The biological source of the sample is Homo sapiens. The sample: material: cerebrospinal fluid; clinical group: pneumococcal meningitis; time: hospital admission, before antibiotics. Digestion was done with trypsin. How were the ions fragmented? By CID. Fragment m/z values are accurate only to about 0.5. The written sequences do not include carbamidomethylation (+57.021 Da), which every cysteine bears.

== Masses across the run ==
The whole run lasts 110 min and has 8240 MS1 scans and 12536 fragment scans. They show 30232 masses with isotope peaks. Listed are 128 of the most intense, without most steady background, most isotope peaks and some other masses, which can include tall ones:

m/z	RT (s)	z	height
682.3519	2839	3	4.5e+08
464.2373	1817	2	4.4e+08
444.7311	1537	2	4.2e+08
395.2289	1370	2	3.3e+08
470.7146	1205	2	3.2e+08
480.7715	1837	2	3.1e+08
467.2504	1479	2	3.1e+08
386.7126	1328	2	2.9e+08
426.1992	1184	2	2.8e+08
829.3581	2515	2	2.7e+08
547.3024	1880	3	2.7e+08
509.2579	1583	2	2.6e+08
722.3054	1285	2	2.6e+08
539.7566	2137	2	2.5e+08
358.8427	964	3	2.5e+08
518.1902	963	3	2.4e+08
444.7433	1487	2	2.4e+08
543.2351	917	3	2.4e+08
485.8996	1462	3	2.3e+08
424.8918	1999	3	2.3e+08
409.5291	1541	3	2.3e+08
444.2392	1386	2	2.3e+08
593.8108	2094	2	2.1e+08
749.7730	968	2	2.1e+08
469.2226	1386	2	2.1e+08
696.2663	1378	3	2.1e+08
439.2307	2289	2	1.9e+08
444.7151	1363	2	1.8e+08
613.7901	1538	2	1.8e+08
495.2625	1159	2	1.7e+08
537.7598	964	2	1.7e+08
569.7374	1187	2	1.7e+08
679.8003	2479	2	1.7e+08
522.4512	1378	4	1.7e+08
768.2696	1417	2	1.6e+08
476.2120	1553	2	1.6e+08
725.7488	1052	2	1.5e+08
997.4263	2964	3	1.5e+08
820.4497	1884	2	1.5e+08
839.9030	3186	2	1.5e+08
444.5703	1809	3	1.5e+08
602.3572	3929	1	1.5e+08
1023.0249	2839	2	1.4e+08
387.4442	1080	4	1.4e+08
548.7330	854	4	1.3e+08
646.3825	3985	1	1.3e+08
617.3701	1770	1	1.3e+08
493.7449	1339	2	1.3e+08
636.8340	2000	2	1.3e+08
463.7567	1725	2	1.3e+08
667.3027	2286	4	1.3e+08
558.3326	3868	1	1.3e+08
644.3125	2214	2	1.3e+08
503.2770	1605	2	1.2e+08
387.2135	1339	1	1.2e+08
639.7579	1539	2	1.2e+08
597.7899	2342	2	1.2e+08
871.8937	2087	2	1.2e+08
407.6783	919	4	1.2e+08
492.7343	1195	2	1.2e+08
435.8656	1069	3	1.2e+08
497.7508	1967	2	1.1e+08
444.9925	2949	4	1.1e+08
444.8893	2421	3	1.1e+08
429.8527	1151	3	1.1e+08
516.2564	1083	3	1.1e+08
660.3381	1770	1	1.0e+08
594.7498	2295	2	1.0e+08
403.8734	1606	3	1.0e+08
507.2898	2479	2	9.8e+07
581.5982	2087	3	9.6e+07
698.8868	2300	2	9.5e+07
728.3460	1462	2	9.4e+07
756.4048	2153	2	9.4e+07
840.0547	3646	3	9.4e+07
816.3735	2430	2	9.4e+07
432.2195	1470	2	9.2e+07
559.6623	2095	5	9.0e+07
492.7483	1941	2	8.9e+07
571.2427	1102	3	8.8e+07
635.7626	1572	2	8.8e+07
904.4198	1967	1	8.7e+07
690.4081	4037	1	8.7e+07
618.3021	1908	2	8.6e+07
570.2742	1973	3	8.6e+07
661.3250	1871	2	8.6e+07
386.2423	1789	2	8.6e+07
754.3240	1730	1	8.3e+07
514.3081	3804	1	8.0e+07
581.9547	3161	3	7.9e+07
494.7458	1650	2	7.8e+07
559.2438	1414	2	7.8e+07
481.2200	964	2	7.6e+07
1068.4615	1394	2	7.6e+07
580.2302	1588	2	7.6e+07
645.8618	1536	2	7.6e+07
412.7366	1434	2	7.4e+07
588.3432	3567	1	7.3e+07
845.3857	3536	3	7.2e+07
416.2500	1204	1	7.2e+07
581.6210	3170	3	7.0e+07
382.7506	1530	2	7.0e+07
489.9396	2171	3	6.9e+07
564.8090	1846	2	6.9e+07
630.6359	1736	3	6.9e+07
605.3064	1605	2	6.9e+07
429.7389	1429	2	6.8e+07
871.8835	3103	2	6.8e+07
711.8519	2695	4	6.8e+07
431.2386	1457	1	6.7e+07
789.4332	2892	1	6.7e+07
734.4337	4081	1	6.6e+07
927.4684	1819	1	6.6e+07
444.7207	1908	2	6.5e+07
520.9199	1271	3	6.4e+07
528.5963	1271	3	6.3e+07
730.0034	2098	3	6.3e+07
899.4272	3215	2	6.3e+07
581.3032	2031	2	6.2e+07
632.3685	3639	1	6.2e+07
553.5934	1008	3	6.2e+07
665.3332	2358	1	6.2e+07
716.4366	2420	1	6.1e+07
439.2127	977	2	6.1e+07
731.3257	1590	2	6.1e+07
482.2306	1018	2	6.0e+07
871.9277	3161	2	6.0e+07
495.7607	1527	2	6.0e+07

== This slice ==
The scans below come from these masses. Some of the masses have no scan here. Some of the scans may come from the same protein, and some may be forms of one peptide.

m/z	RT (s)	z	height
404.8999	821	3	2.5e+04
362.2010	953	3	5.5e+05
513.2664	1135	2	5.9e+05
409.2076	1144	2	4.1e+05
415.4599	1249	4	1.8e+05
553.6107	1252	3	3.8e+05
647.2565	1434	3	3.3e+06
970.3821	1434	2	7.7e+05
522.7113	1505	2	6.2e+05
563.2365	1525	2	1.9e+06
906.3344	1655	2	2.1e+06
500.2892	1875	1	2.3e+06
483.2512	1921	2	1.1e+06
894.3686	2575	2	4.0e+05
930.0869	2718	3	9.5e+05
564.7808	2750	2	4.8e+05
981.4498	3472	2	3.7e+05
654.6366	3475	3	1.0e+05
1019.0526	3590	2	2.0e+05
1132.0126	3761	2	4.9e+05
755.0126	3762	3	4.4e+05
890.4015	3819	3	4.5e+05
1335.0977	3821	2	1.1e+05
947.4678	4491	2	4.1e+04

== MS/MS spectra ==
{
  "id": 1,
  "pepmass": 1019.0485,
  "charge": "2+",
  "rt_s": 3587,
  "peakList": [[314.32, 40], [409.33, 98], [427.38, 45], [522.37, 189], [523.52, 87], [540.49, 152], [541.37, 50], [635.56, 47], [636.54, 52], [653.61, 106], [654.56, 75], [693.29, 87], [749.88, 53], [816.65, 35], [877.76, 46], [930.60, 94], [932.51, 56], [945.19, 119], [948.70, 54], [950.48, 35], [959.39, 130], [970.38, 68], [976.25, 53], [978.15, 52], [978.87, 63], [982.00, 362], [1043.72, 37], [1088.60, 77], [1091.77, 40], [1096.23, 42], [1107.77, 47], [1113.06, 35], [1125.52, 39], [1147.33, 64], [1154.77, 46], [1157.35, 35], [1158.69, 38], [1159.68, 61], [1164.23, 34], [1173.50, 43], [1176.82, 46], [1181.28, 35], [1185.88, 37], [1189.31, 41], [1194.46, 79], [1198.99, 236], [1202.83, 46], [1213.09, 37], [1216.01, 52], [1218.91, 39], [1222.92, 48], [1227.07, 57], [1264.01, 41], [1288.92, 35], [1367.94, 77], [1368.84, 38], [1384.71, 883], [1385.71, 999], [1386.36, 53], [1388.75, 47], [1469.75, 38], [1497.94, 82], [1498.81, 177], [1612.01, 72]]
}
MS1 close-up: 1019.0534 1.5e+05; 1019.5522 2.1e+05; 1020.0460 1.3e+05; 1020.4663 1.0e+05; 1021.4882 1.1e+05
Explained peaks:
b3 314.32
b4-18 409.33
b4 427.38
b5-18 or y9^2+ 522.37
b5 540.49
b5 isotope 541.37
b6-18 635.56
b6 653.61
y12^2+ 693.29
y7 816.65
y8 930.60
y9 1043.72
b10 1107.77
y10 1158.69
y12 1384.71
y13 1497.94
Top hit: SLLILLPEDINGLEQLEK (90%)

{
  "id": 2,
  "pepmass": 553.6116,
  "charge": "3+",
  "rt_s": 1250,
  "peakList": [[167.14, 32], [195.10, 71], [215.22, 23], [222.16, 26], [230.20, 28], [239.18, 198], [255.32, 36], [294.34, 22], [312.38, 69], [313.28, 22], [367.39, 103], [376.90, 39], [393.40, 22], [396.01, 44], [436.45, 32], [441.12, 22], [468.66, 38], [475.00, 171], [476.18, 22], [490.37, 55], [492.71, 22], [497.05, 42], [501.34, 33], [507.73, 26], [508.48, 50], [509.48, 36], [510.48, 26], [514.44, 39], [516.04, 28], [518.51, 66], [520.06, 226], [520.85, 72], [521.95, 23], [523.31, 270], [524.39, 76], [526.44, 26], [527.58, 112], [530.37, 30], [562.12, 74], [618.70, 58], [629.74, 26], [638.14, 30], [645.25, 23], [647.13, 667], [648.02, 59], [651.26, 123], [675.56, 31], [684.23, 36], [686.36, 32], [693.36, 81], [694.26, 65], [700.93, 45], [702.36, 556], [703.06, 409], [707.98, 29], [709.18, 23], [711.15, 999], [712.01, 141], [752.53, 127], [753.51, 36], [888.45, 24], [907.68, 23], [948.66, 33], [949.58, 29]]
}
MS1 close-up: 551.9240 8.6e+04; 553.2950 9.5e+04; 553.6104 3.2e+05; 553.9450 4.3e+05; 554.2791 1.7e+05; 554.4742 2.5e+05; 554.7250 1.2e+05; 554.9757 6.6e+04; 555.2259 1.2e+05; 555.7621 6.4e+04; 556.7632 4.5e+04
Explained peaks:
b2 239.18
b3 367.39
y8^2+ 475.00
y9^2+ 518.51
y14^3+ 520.06
y4 523.31
y4 isotope 524.39
y12^2+ 647.13
y5 651.26
b7-18 693.36
y13^2+ 711.15
y6 752.53
y6 isotope 753.51
y8 948.66
Top hit: THQGLSSPVTKSFNR (99%)

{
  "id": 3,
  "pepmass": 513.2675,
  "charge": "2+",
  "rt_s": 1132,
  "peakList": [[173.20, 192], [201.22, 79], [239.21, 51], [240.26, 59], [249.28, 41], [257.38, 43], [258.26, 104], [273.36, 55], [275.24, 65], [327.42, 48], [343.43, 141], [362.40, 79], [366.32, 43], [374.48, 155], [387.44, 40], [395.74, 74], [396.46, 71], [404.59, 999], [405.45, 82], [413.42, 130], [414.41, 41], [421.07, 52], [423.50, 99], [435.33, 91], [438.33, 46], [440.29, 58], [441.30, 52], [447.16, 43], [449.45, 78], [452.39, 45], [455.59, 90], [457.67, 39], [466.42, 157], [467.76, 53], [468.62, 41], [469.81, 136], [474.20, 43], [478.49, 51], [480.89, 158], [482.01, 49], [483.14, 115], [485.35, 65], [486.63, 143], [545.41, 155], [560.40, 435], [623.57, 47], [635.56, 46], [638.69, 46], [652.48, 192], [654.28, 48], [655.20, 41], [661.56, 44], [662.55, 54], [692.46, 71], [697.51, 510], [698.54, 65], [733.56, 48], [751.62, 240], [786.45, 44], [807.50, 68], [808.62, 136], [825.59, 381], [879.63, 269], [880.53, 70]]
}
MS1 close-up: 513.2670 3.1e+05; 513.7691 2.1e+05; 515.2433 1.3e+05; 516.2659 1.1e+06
Explained peaks:
a2 173.20
b2 201.22
y2-18 257.38
y2-17 258.26
y2 275.24
y3 374.48
y6^2+ 413.42
b4-17 449.45
b4 466.42
y7^2+ 469.81
y4 560.40
b5 652.48
y5 697.51
y5 isotope 698.54
b6-18 733.56
b6 751.62
y6-17 808.62
y6 825.59
b7 879.63
b7 isotope 880.53
Top hit: SIQHWVQK (99%)

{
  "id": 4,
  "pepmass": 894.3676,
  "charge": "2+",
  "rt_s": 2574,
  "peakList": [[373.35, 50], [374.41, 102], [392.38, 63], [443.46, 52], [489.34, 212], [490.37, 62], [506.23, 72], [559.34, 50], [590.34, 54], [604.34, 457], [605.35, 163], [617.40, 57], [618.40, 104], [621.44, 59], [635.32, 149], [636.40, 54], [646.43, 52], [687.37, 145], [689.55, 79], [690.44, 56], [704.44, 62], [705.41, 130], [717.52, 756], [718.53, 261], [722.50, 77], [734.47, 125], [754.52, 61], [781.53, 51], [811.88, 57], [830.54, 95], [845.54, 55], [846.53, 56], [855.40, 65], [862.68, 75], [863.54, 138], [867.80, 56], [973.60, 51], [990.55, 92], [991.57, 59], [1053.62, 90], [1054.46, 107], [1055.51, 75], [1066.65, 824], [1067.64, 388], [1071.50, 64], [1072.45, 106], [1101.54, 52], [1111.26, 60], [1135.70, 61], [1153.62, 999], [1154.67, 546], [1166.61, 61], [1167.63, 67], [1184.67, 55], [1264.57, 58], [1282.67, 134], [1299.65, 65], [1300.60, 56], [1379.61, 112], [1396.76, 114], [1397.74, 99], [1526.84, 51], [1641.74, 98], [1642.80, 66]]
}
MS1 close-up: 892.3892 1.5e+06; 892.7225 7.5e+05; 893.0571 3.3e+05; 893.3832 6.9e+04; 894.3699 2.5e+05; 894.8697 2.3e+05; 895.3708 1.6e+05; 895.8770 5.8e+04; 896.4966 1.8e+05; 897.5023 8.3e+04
Explained peaks:
y3 374.41
y4 489.34
y4 isotope 490.37
b4 506.23
y5 604.34
y5 isotope 605.35
b5-18 617.40
b5-17 618.40
b5 635.32
b5 isotope 636.40
b6-18 704.44
b6-17 705.41
y6 717.52
y6 isotope 718.53
y13-18^2+ 811.88
y7-17 863.54
b8-17 1054.46
b8-17 isotope 1055.51
y8 1066.65
y8 isotope 1067.64
b8 1071.50
y9-18 1135.70
y9 1153.62
y9 isotope 1154.67
b9-18 1166.61
b9-17 1167.63
b9 1184.67
y10-18 1264.57
y10 1282.67
b10 1299.65
b10 isotope 1300.60
y11-17 1379.61
y11 1396.76
y11 isotope 1397.74
b13 1641.74
b13 isotope 1642.80
Top hit: FDENESWYLDDNIK (99%)

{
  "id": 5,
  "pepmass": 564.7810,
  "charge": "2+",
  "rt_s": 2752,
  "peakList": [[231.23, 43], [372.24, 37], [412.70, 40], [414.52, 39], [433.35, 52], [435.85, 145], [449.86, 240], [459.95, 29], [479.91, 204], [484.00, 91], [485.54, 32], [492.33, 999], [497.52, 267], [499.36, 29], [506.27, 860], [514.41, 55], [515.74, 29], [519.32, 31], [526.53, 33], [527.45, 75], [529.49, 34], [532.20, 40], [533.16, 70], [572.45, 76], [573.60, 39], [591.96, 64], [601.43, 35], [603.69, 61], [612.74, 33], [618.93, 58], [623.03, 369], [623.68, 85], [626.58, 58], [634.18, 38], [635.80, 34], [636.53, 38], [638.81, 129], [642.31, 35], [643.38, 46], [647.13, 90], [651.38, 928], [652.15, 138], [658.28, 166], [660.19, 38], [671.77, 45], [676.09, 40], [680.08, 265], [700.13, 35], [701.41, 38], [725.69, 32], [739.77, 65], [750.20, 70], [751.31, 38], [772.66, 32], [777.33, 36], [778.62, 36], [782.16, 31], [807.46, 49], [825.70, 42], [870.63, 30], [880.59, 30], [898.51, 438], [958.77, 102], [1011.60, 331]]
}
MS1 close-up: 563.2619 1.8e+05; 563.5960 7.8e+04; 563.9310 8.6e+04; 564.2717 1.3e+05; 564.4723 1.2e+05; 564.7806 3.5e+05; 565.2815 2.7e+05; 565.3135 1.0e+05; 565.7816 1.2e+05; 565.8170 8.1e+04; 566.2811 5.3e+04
Explained peaks:
y2 231.23
b7^2+ 449.86
y7^2+ 479.91
b8-18^2+ 497.52
y4 506.27
y5 643.38
b7-18 880.59
b7 898.51
y7 958.77
b8 1011.60
Top hit: GIWEHQFLV (99%)

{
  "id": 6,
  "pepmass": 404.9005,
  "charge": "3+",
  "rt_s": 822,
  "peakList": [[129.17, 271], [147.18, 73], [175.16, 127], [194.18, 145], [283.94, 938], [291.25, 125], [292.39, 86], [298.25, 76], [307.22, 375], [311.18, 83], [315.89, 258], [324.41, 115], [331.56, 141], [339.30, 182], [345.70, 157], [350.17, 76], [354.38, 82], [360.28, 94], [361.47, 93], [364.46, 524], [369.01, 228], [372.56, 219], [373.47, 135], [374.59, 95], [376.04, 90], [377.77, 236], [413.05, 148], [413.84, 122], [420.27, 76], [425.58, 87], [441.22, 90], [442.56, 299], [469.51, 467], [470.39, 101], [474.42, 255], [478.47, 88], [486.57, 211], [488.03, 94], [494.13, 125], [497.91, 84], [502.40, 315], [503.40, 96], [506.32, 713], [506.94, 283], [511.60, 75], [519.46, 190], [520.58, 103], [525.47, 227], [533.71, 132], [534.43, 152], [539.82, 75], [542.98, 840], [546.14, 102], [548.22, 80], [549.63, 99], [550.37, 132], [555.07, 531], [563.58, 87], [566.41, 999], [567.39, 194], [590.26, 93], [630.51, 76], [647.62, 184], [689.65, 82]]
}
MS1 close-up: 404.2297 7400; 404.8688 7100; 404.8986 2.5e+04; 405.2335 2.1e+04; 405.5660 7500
Explained peaks:
y1 147.18
y5^2+ 283.94
b5^2+ 324.41
y3-18 354.38
y4 469.51
y4 isotope 470.39
y8^2+ 486.57
b4 519.46
y9^2+ 542.98
y5 566.41
y5 isotope 567.39
b5-17 630.51
b5 647.62
Top hit: KLNYKPPPQK (90%)

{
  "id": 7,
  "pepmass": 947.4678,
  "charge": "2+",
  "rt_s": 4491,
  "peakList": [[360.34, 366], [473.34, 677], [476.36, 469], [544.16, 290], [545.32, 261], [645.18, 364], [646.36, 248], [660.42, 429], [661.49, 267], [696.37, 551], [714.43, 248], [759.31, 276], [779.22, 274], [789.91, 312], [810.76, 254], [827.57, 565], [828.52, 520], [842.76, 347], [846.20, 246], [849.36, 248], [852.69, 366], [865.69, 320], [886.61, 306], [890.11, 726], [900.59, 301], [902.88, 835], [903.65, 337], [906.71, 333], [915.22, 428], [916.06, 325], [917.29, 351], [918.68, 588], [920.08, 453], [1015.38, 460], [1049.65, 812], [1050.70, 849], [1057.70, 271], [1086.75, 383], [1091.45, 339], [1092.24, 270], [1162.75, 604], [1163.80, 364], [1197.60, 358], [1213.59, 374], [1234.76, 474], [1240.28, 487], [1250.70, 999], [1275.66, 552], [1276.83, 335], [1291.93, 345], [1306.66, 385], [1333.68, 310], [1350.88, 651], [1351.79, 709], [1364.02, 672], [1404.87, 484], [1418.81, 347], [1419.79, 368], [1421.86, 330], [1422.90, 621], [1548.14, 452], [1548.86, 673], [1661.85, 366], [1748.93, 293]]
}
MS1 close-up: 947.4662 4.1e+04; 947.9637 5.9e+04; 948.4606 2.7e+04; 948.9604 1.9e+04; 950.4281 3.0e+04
Explained peaks:
b3 360.34
b4 473.34
y4 476.36
b5 544.16
y6 660.42
b7-18 714.43
y14-18^2+ 759.31
y9 1049.65
y10 1162.75
y10 isotope 1163.80
b11 1234.76
y12 1350.88
b13 1418.81
b13 isotope 1419.79
y13 1421.86
Top hit: [Delta:H(2)C(2)]-MDSLATSINQFALELSK (90%)

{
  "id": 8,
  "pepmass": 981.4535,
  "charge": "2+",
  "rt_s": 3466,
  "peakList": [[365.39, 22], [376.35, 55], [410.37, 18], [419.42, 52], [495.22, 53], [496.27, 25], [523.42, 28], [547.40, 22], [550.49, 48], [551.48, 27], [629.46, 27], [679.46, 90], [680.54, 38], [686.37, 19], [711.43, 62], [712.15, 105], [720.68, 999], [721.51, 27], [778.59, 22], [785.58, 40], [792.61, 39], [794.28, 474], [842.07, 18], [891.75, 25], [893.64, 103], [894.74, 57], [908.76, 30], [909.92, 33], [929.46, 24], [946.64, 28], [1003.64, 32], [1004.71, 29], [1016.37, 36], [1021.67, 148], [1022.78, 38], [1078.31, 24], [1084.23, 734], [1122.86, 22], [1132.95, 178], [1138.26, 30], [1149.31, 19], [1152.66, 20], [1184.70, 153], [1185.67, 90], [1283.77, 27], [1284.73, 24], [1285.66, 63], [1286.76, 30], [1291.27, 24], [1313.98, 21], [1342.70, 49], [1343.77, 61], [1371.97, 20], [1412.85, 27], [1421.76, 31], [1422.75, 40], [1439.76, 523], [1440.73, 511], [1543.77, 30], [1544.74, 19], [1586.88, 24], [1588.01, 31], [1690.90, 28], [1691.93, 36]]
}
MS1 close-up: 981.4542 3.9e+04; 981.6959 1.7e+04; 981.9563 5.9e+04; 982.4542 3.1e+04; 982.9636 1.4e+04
Explained peaks:
b3 376.35
y3 419.42
b4 523.42
y4 550.49
y5 679.46
y5 isotope 680.54
y12^2+ 720.68
b7 778.59
y6 792.61
y13^2+ 794.28
y7 893.64
y7 isotope 894.74
y8-18 1003.64
y8 1021.67
y8 isotope 1022.78
b10-18 1152.66
y9 1184.70
y9 isotope 1185.67
b11 1283.77
b11 isotope 1284.73
y11 1342.70
b12 1412.85
y12-18 1421.76
y12-17 1422.75
y12 1439.76
y12 isotope 1440.73
b13 1543.77
b13 isotope 1544.74
y13 1586.88
b14 1690.90
b14 isotope 1691.93
Top hit: FDIFPGTYQTLEMFPR (99%)

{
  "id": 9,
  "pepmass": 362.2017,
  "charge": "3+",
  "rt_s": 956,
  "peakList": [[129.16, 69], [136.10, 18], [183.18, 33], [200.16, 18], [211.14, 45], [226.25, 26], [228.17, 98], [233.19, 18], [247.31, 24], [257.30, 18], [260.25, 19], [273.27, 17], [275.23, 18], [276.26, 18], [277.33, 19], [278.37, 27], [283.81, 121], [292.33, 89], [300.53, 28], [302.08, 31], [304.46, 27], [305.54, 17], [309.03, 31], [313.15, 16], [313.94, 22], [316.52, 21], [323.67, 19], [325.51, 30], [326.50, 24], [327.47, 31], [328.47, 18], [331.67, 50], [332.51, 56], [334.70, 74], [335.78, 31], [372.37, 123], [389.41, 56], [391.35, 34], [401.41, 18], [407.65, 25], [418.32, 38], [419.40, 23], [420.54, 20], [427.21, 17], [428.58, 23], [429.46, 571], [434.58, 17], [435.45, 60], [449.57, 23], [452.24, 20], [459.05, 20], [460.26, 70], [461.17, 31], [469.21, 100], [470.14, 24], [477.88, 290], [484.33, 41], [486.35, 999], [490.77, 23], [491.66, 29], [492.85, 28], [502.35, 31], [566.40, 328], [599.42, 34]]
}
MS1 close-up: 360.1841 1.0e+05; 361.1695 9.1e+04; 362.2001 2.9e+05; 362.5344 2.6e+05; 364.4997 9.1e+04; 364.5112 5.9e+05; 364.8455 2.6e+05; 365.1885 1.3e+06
Relative to scan 6, this peptide measures about 128.10 Da lighter. Recurring here: scan 6's y4, y5, y5^2+ and y8^2+. Moved by the same mass: scan 6's b4 to 391.35 (b3 here).
Explained peaks:
b2 228.17
y5^2+ 283.81
y3 372.37
b3 391.35
y7^2+ 429.46
y4 469.21
y4 isotope 470.14
y8^2+ 486.35
y5 566.40
Top hit: LNYKPPPQK (99%)

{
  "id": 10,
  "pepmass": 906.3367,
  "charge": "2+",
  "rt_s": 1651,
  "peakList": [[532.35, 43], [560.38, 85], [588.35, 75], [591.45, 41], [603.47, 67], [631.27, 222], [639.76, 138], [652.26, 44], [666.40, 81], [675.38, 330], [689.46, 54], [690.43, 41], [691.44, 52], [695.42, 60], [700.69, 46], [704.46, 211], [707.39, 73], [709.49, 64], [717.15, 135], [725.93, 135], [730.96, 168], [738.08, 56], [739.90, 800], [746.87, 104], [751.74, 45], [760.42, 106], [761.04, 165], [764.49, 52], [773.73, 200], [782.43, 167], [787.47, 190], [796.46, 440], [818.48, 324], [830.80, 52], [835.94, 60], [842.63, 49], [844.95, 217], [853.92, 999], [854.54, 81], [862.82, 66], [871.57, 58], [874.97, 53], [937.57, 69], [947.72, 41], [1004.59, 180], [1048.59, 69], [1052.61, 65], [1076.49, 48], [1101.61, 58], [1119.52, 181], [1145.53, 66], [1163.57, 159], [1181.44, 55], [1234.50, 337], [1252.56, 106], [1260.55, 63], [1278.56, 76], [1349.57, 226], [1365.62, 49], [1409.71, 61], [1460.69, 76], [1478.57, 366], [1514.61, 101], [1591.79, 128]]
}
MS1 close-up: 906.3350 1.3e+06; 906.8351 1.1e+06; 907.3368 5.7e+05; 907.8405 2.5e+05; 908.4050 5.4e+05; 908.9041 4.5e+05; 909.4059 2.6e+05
Explained peaks:
b5 532.35
b10^2+ or y5-18 560.38
a6 603.47
b6 631.27
b12^2+ 675.38
y12^2+ 709.49
b13^2+ 739.90
b7 760.42
b14^2+ 796.46
b15^2+ 853.92
b9 1004.59
b10-18 1101.61
b10 1119.52
y10 1181.44
b11 1234.50
b12 1349.57
b13-18 1460.69
b13 1478.57
y13 1514.61
b14 1591.79
Top hit: APEPHVEEDDDDELDS (99%)

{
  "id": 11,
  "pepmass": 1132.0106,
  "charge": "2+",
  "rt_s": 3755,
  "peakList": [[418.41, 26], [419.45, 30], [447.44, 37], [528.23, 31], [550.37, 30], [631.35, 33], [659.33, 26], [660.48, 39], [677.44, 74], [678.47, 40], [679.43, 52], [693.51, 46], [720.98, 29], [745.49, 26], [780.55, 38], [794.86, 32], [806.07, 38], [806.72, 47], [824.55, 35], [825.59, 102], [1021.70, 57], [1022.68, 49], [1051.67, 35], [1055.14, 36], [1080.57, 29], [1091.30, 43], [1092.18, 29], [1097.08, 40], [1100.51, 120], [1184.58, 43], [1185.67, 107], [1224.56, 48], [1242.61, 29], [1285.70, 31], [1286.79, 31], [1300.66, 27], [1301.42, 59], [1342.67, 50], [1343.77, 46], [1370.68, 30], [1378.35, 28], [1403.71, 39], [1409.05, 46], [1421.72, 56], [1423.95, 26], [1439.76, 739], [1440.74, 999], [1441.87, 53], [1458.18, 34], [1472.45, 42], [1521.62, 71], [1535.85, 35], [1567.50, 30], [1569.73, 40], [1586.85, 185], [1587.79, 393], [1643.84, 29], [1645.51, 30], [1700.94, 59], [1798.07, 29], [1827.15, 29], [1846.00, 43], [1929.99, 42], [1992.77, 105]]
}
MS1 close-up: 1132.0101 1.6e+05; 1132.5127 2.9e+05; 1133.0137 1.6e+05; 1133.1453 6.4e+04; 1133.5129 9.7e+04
Against scan 8, this peptide measures about 301.11 Da heavier. The peaks in common include scan 8's y3, y4, y5, y8, y9, y12 and y13. Moved by the same mass: scan 8's b3 to 677.44 (b6 here), b4 to 824.55 (b7 here).
Explained peaks:
y3 419.45
y4 550.37
b6-18 659.33
b6 677.44
b6 isotope 678.47
y5 679.43
b7 824.55
y8 1021.70
a10 1051.67
y9 1184.58
b11-18 1224.56
b11 1242.61
y10 1285.70
y10 isotope 1286.79
b12 1370.68
y12-18 1421.72
y12 1439.76
y13-17 1569.73
y13 1586.85
Top hit: SDVFDIFPGTYQTLEMFPR (99%)

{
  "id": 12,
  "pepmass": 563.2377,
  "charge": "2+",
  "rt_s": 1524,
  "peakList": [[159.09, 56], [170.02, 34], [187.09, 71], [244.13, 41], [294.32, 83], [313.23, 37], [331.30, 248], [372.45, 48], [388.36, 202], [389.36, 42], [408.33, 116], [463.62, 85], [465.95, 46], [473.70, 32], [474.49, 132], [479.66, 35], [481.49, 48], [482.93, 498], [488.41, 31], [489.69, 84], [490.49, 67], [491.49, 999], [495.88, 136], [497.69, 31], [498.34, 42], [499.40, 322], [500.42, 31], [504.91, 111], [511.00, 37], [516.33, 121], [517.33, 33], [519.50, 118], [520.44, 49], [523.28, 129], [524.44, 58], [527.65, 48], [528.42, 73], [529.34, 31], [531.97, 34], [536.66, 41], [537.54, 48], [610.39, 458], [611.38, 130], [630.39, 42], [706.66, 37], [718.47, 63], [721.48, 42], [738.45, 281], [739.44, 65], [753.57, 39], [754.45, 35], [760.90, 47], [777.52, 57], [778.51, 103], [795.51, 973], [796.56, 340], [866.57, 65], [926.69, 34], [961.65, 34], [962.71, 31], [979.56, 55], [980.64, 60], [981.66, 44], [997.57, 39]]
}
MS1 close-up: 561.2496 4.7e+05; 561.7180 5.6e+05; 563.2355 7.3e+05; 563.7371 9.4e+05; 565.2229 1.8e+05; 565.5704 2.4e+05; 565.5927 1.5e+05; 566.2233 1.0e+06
Explained peaks:
y2 294.32
b3-18 313.23
b3 331.30
b4 388.36
b4 isotope 389.36
y3 408.33
y8^2+ 491.49
b5-18 498.34
b5 516.33
b5 isotope 517.33
y4 523.28
y4 isotope 524.44
y5 610.39
y5 isotope 611.38
b7 718.47
y6-17 721.48
y6 738.45
y6 isotope 739.44
y7-18 777.52
y7-17 778.51
y7 795.51
y7 isotope 796.56
b9 979.56
Top hit: SGWGQSDNFK (99%)

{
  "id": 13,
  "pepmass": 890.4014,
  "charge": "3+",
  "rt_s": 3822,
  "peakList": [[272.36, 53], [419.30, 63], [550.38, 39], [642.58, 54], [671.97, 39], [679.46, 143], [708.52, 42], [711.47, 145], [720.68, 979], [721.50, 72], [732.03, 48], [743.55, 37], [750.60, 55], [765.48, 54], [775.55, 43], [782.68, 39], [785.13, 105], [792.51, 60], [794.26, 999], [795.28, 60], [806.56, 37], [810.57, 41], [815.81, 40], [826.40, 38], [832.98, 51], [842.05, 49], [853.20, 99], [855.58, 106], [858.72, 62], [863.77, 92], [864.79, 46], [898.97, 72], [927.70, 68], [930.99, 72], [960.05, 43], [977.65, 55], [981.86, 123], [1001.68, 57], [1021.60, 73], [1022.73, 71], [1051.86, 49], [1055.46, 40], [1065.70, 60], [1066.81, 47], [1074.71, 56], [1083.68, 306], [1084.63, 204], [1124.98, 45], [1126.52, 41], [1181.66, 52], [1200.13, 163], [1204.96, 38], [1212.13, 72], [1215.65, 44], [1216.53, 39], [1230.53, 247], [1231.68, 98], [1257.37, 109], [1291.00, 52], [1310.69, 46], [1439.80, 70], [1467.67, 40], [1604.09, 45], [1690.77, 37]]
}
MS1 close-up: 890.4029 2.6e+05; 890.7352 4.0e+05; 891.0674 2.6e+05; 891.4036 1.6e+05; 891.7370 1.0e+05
Compared with scan 11, this peptide measures about 406.18 Da heavier. Shared peaks include scan 11's y3, y4, y5, y8 and y12. Shifted by that mass: that scan's b6 to 1083.68 (b10 here), b7 to 1230.53 (b11 here).
Explained peaks:
y2 272.36
y3 419.30
y4 550.38
y11^2+ 671.97
y5 679.46
b7 708.52
y12-18^2+ 711.47
y12^2+ 720.68
b14^2+ 743.55
y6-17 775.55
y13-18^2+ 785.13
y6 792.51
y13^2+ 794.26
b8 855.58
y15-18^2+ 898.97
y16^2+ 981.86
y8 1021.60
b10 1083.68
b10 isotope 1084.63
b11 1230.53
b11 isotope 1231.68
y21^2+ 1257.37
y12 1439.80
Top hit: GVYSSDVFDIFPGTYQTLEMFPR (99%)

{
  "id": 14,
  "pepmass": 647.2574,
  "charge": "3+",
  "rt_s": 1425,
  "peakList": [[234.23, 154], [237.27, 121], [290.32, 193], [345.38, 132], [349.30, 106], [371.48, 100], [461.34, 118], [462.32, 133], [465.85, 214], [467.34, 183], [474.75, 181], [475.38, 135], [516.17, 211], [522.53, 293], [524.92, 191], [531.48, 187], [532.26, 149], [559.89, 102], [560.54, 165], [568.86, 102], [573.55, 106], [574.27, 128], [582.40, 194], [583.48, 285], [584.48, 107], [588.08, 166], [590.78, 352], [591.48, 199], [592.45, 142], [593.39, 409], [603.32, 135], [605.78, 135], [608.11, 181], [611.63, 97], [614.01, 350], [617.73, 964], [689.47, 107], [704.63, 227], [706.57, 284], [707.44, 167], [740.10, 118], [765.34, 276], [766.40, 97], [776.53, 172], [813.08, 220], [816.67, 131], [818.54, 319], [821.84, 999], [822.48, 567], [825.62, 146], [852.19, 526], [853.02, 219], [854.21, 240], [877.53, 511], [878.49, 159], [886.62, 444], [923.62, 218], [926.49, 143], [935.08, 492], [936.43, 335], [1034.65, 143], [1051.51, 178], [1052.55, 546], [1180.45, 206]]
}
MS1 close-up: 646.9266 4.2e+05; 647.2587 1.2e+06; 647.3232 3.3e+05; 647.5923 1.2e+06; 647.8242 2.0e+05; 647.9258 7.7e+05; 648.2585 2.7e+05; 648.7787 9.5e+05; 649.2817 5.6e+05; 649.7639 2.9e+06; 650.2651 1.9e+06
Explained peaks:
y2 234.23
y3 349.30
y4 462.32
y13^3+ 516.17
b10^2+ 560.54
y10^2+ 590.78
y5 591.48
b11^2+ 617.73
y6-17 689.47
y6 706.57
y6 isotope 707.44
b13^2+ 740.10
y14^2+ 821.84
b15^2+ 854.21
y15^2+ 886.62
y16^2+ 935.08
y8 936.43
y9 1051.51
y10 1180.45
Top hit: APEPHVEEDDDDELDSK (99%)

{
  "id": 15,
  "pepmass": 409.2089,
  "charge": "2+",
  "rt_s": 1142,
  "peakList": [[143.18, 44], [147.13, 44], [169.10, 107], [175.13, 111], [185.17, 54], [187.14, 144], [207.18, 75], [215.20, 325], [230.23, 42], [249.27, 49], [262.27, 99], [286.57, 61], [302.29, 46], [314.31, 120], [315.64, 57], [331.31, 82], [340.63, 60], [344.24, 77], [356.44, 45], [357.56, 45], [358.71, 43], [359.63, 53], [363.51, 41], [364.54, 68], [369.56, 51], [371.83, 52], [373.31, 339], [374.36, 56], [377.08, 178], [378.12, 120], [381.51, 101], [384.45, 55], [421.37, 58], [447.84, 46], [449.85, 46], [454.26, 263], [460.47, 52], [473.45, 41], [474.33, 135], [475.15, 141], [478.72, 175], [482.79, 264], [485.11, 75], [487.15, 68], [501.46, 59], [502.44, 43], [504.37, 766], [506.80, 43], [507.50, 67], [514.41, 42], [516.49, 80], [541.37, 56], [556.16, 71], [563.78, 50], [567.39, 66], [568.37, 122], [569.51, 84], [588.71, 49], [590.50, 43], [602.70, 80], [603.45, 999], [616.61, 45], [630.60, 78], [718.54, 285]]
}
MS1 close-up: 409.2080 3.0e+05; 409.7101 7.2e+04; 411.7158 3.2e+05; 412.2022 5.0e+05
Explained peaks:
y1 147.13
a2 187.14
b2 215.20
y2 262.27
b3 314.31
y3-18 373.31
y4 504.37
y5 603.45
y6 718.54
Top hit: VDVIEDK (95%)

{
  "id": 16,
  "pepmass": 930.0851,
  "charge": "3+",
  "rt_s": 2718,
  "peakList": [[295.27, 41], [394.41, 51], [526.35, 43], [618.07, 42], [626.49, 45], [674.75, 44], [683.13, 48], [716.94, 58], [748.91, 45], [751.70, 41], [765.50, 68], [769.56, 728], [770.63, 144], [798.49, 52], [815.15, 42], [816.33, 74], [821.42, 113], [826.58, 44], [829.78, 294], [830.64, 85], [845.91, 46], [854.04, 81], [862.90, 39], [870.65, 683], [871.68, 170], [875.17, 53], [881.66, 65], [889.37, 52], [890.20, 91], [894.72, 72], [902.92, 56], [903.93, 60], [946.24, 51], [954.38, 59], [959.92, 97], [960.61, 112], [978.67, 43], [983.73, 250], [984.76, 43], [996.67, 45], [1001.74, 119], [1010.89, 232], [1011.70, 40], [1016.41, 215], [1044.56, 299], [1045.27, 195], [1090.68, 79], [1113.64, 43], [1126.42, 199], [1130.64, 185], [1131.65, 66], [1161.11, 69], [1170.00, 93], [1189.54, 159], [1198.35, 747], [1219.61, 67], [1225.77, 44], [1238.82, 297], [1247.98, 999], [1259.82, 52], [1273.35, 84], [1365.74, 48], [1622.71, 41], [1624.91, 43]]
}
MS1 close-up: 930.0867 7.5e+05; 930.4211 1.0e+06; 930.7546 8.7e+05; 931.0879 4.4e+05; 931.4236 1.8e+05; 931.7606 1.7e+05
Explained peaks:
b2 295.27
b3 394.41
b13^2+ 765.50
y7 769.56
y7 isotope 770.63
b14^2+ 829.78
y8 870.65
y8 isotope 871.68
b15-18^2+ 894.72
b16^2+ 959.92
y9 983.73
y9 isotope 984.76
b17-18^2+ 1001.74
b17^2+ 1010.89
y17^2+ 1016.41
y18^2+ 1044.56
b10-18 1090.68
y10-17 1113.64
y19^2+ 1126.42
y10 1130.64
y10 isotope 1131.65
y20^2+ 1170.00
y21-18^2+ or y21-17^2+ 1189.54
y21^2+ 1198.35
b11-18 1219.61
y22-18^2+ 1238.82
y22^2+ 1247.98
y11 1259.82
b22^2+ 1273.35
Top hit: FM[Oxidation]VGSYGPRPEEYEFLTPVEEAPK (99%)

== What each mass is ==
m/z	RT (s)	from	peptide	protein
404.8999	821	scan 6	KLNYKPPPQK	ARHGDIB
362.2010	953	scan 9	LNYKPPPQK	ARHGDIB
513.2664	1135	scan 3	SIQHWVQK	HPR
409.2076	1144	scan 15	VDVIEDK	LDHA (or a close relative)
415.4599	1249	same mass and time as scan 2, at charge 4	THQGLSSPVTKSFNR	Immunoglobulin kappa light chain (P0DOX7) (or a close relative)
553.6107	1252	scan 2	THQGLSSPVTKSFNR	Immunoglobulin kappa light chain (P0DOX7) (or a close relative)
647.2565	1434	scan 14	APEPHVEEDDDDELDSK	ARHGDIB
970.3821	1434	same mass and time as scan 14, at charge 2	APEPHVEEDDDDELDSK	ARHGDIB
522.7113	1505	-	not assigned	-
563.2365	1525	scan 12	SGWGQSDNFK	HPR
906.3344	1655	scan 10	APEPHVEEDDDDELDS	ARHGDIB
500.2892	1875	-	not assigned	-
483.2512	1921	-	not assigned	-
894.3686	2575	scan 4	FDENESWYLDDNIK	CP
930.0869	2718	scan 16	FM[Oxidation]VGSYGPRPEEYEFLTPVEEAPK	ARHGDIB
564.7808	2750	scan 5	GIWEHQFLV	SERPINB10
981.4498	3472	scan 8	FDIFPGTYQTLEMFPR	CP
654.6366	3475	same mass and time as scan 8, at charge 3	FDIFPGTYQTLEMFPR	CP
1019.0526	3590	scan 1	SLLILLPEDINGLEQLEK	SERPINB10
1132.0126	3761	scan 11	SDVFDIFPGTYQTLEMFPR	CP
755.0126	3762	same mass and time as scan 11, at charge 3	SDVFDIFPGTYQTLEMFPR	CP
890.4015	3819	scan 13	GVYSSDVFDIFPGTYQTLEMFPR	CP
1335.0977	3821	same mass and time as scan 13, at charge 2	GVYSSDVFDIFPGTYQTLEMFPR	CP
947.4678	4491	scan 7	[Delta:H(2)C(2)]-MDSLATSINQFALELSK	SERPINB10

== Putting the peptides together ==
- Scans 1, 5 and 7: 3 peptides of Serpin B10 (SERPINB10, P48595). These scans cover residues 1-17, 191-199 and 249-266 of its 397 residues.
- Scans 3 and 12: 2 peptides of Haptoglobin-related protein (HPR, P00739). These scans cover residues 224-233 and 336-343 of its 348 residues.
- Scans 4, 8, 11 and 13: 4 peptides of Ceruloplasmin (CP, P00450). These scans cover residues 923-936 and 1009-1031 of its 1065 residues.
- Scans 6, 9, 10, 14 and 16: 5 peptides of Rho GDP-dissociation inhibitor 2 (ARHGDIB, P52566). These scans cover residues 5-30 and 141-164 of its 201 residues.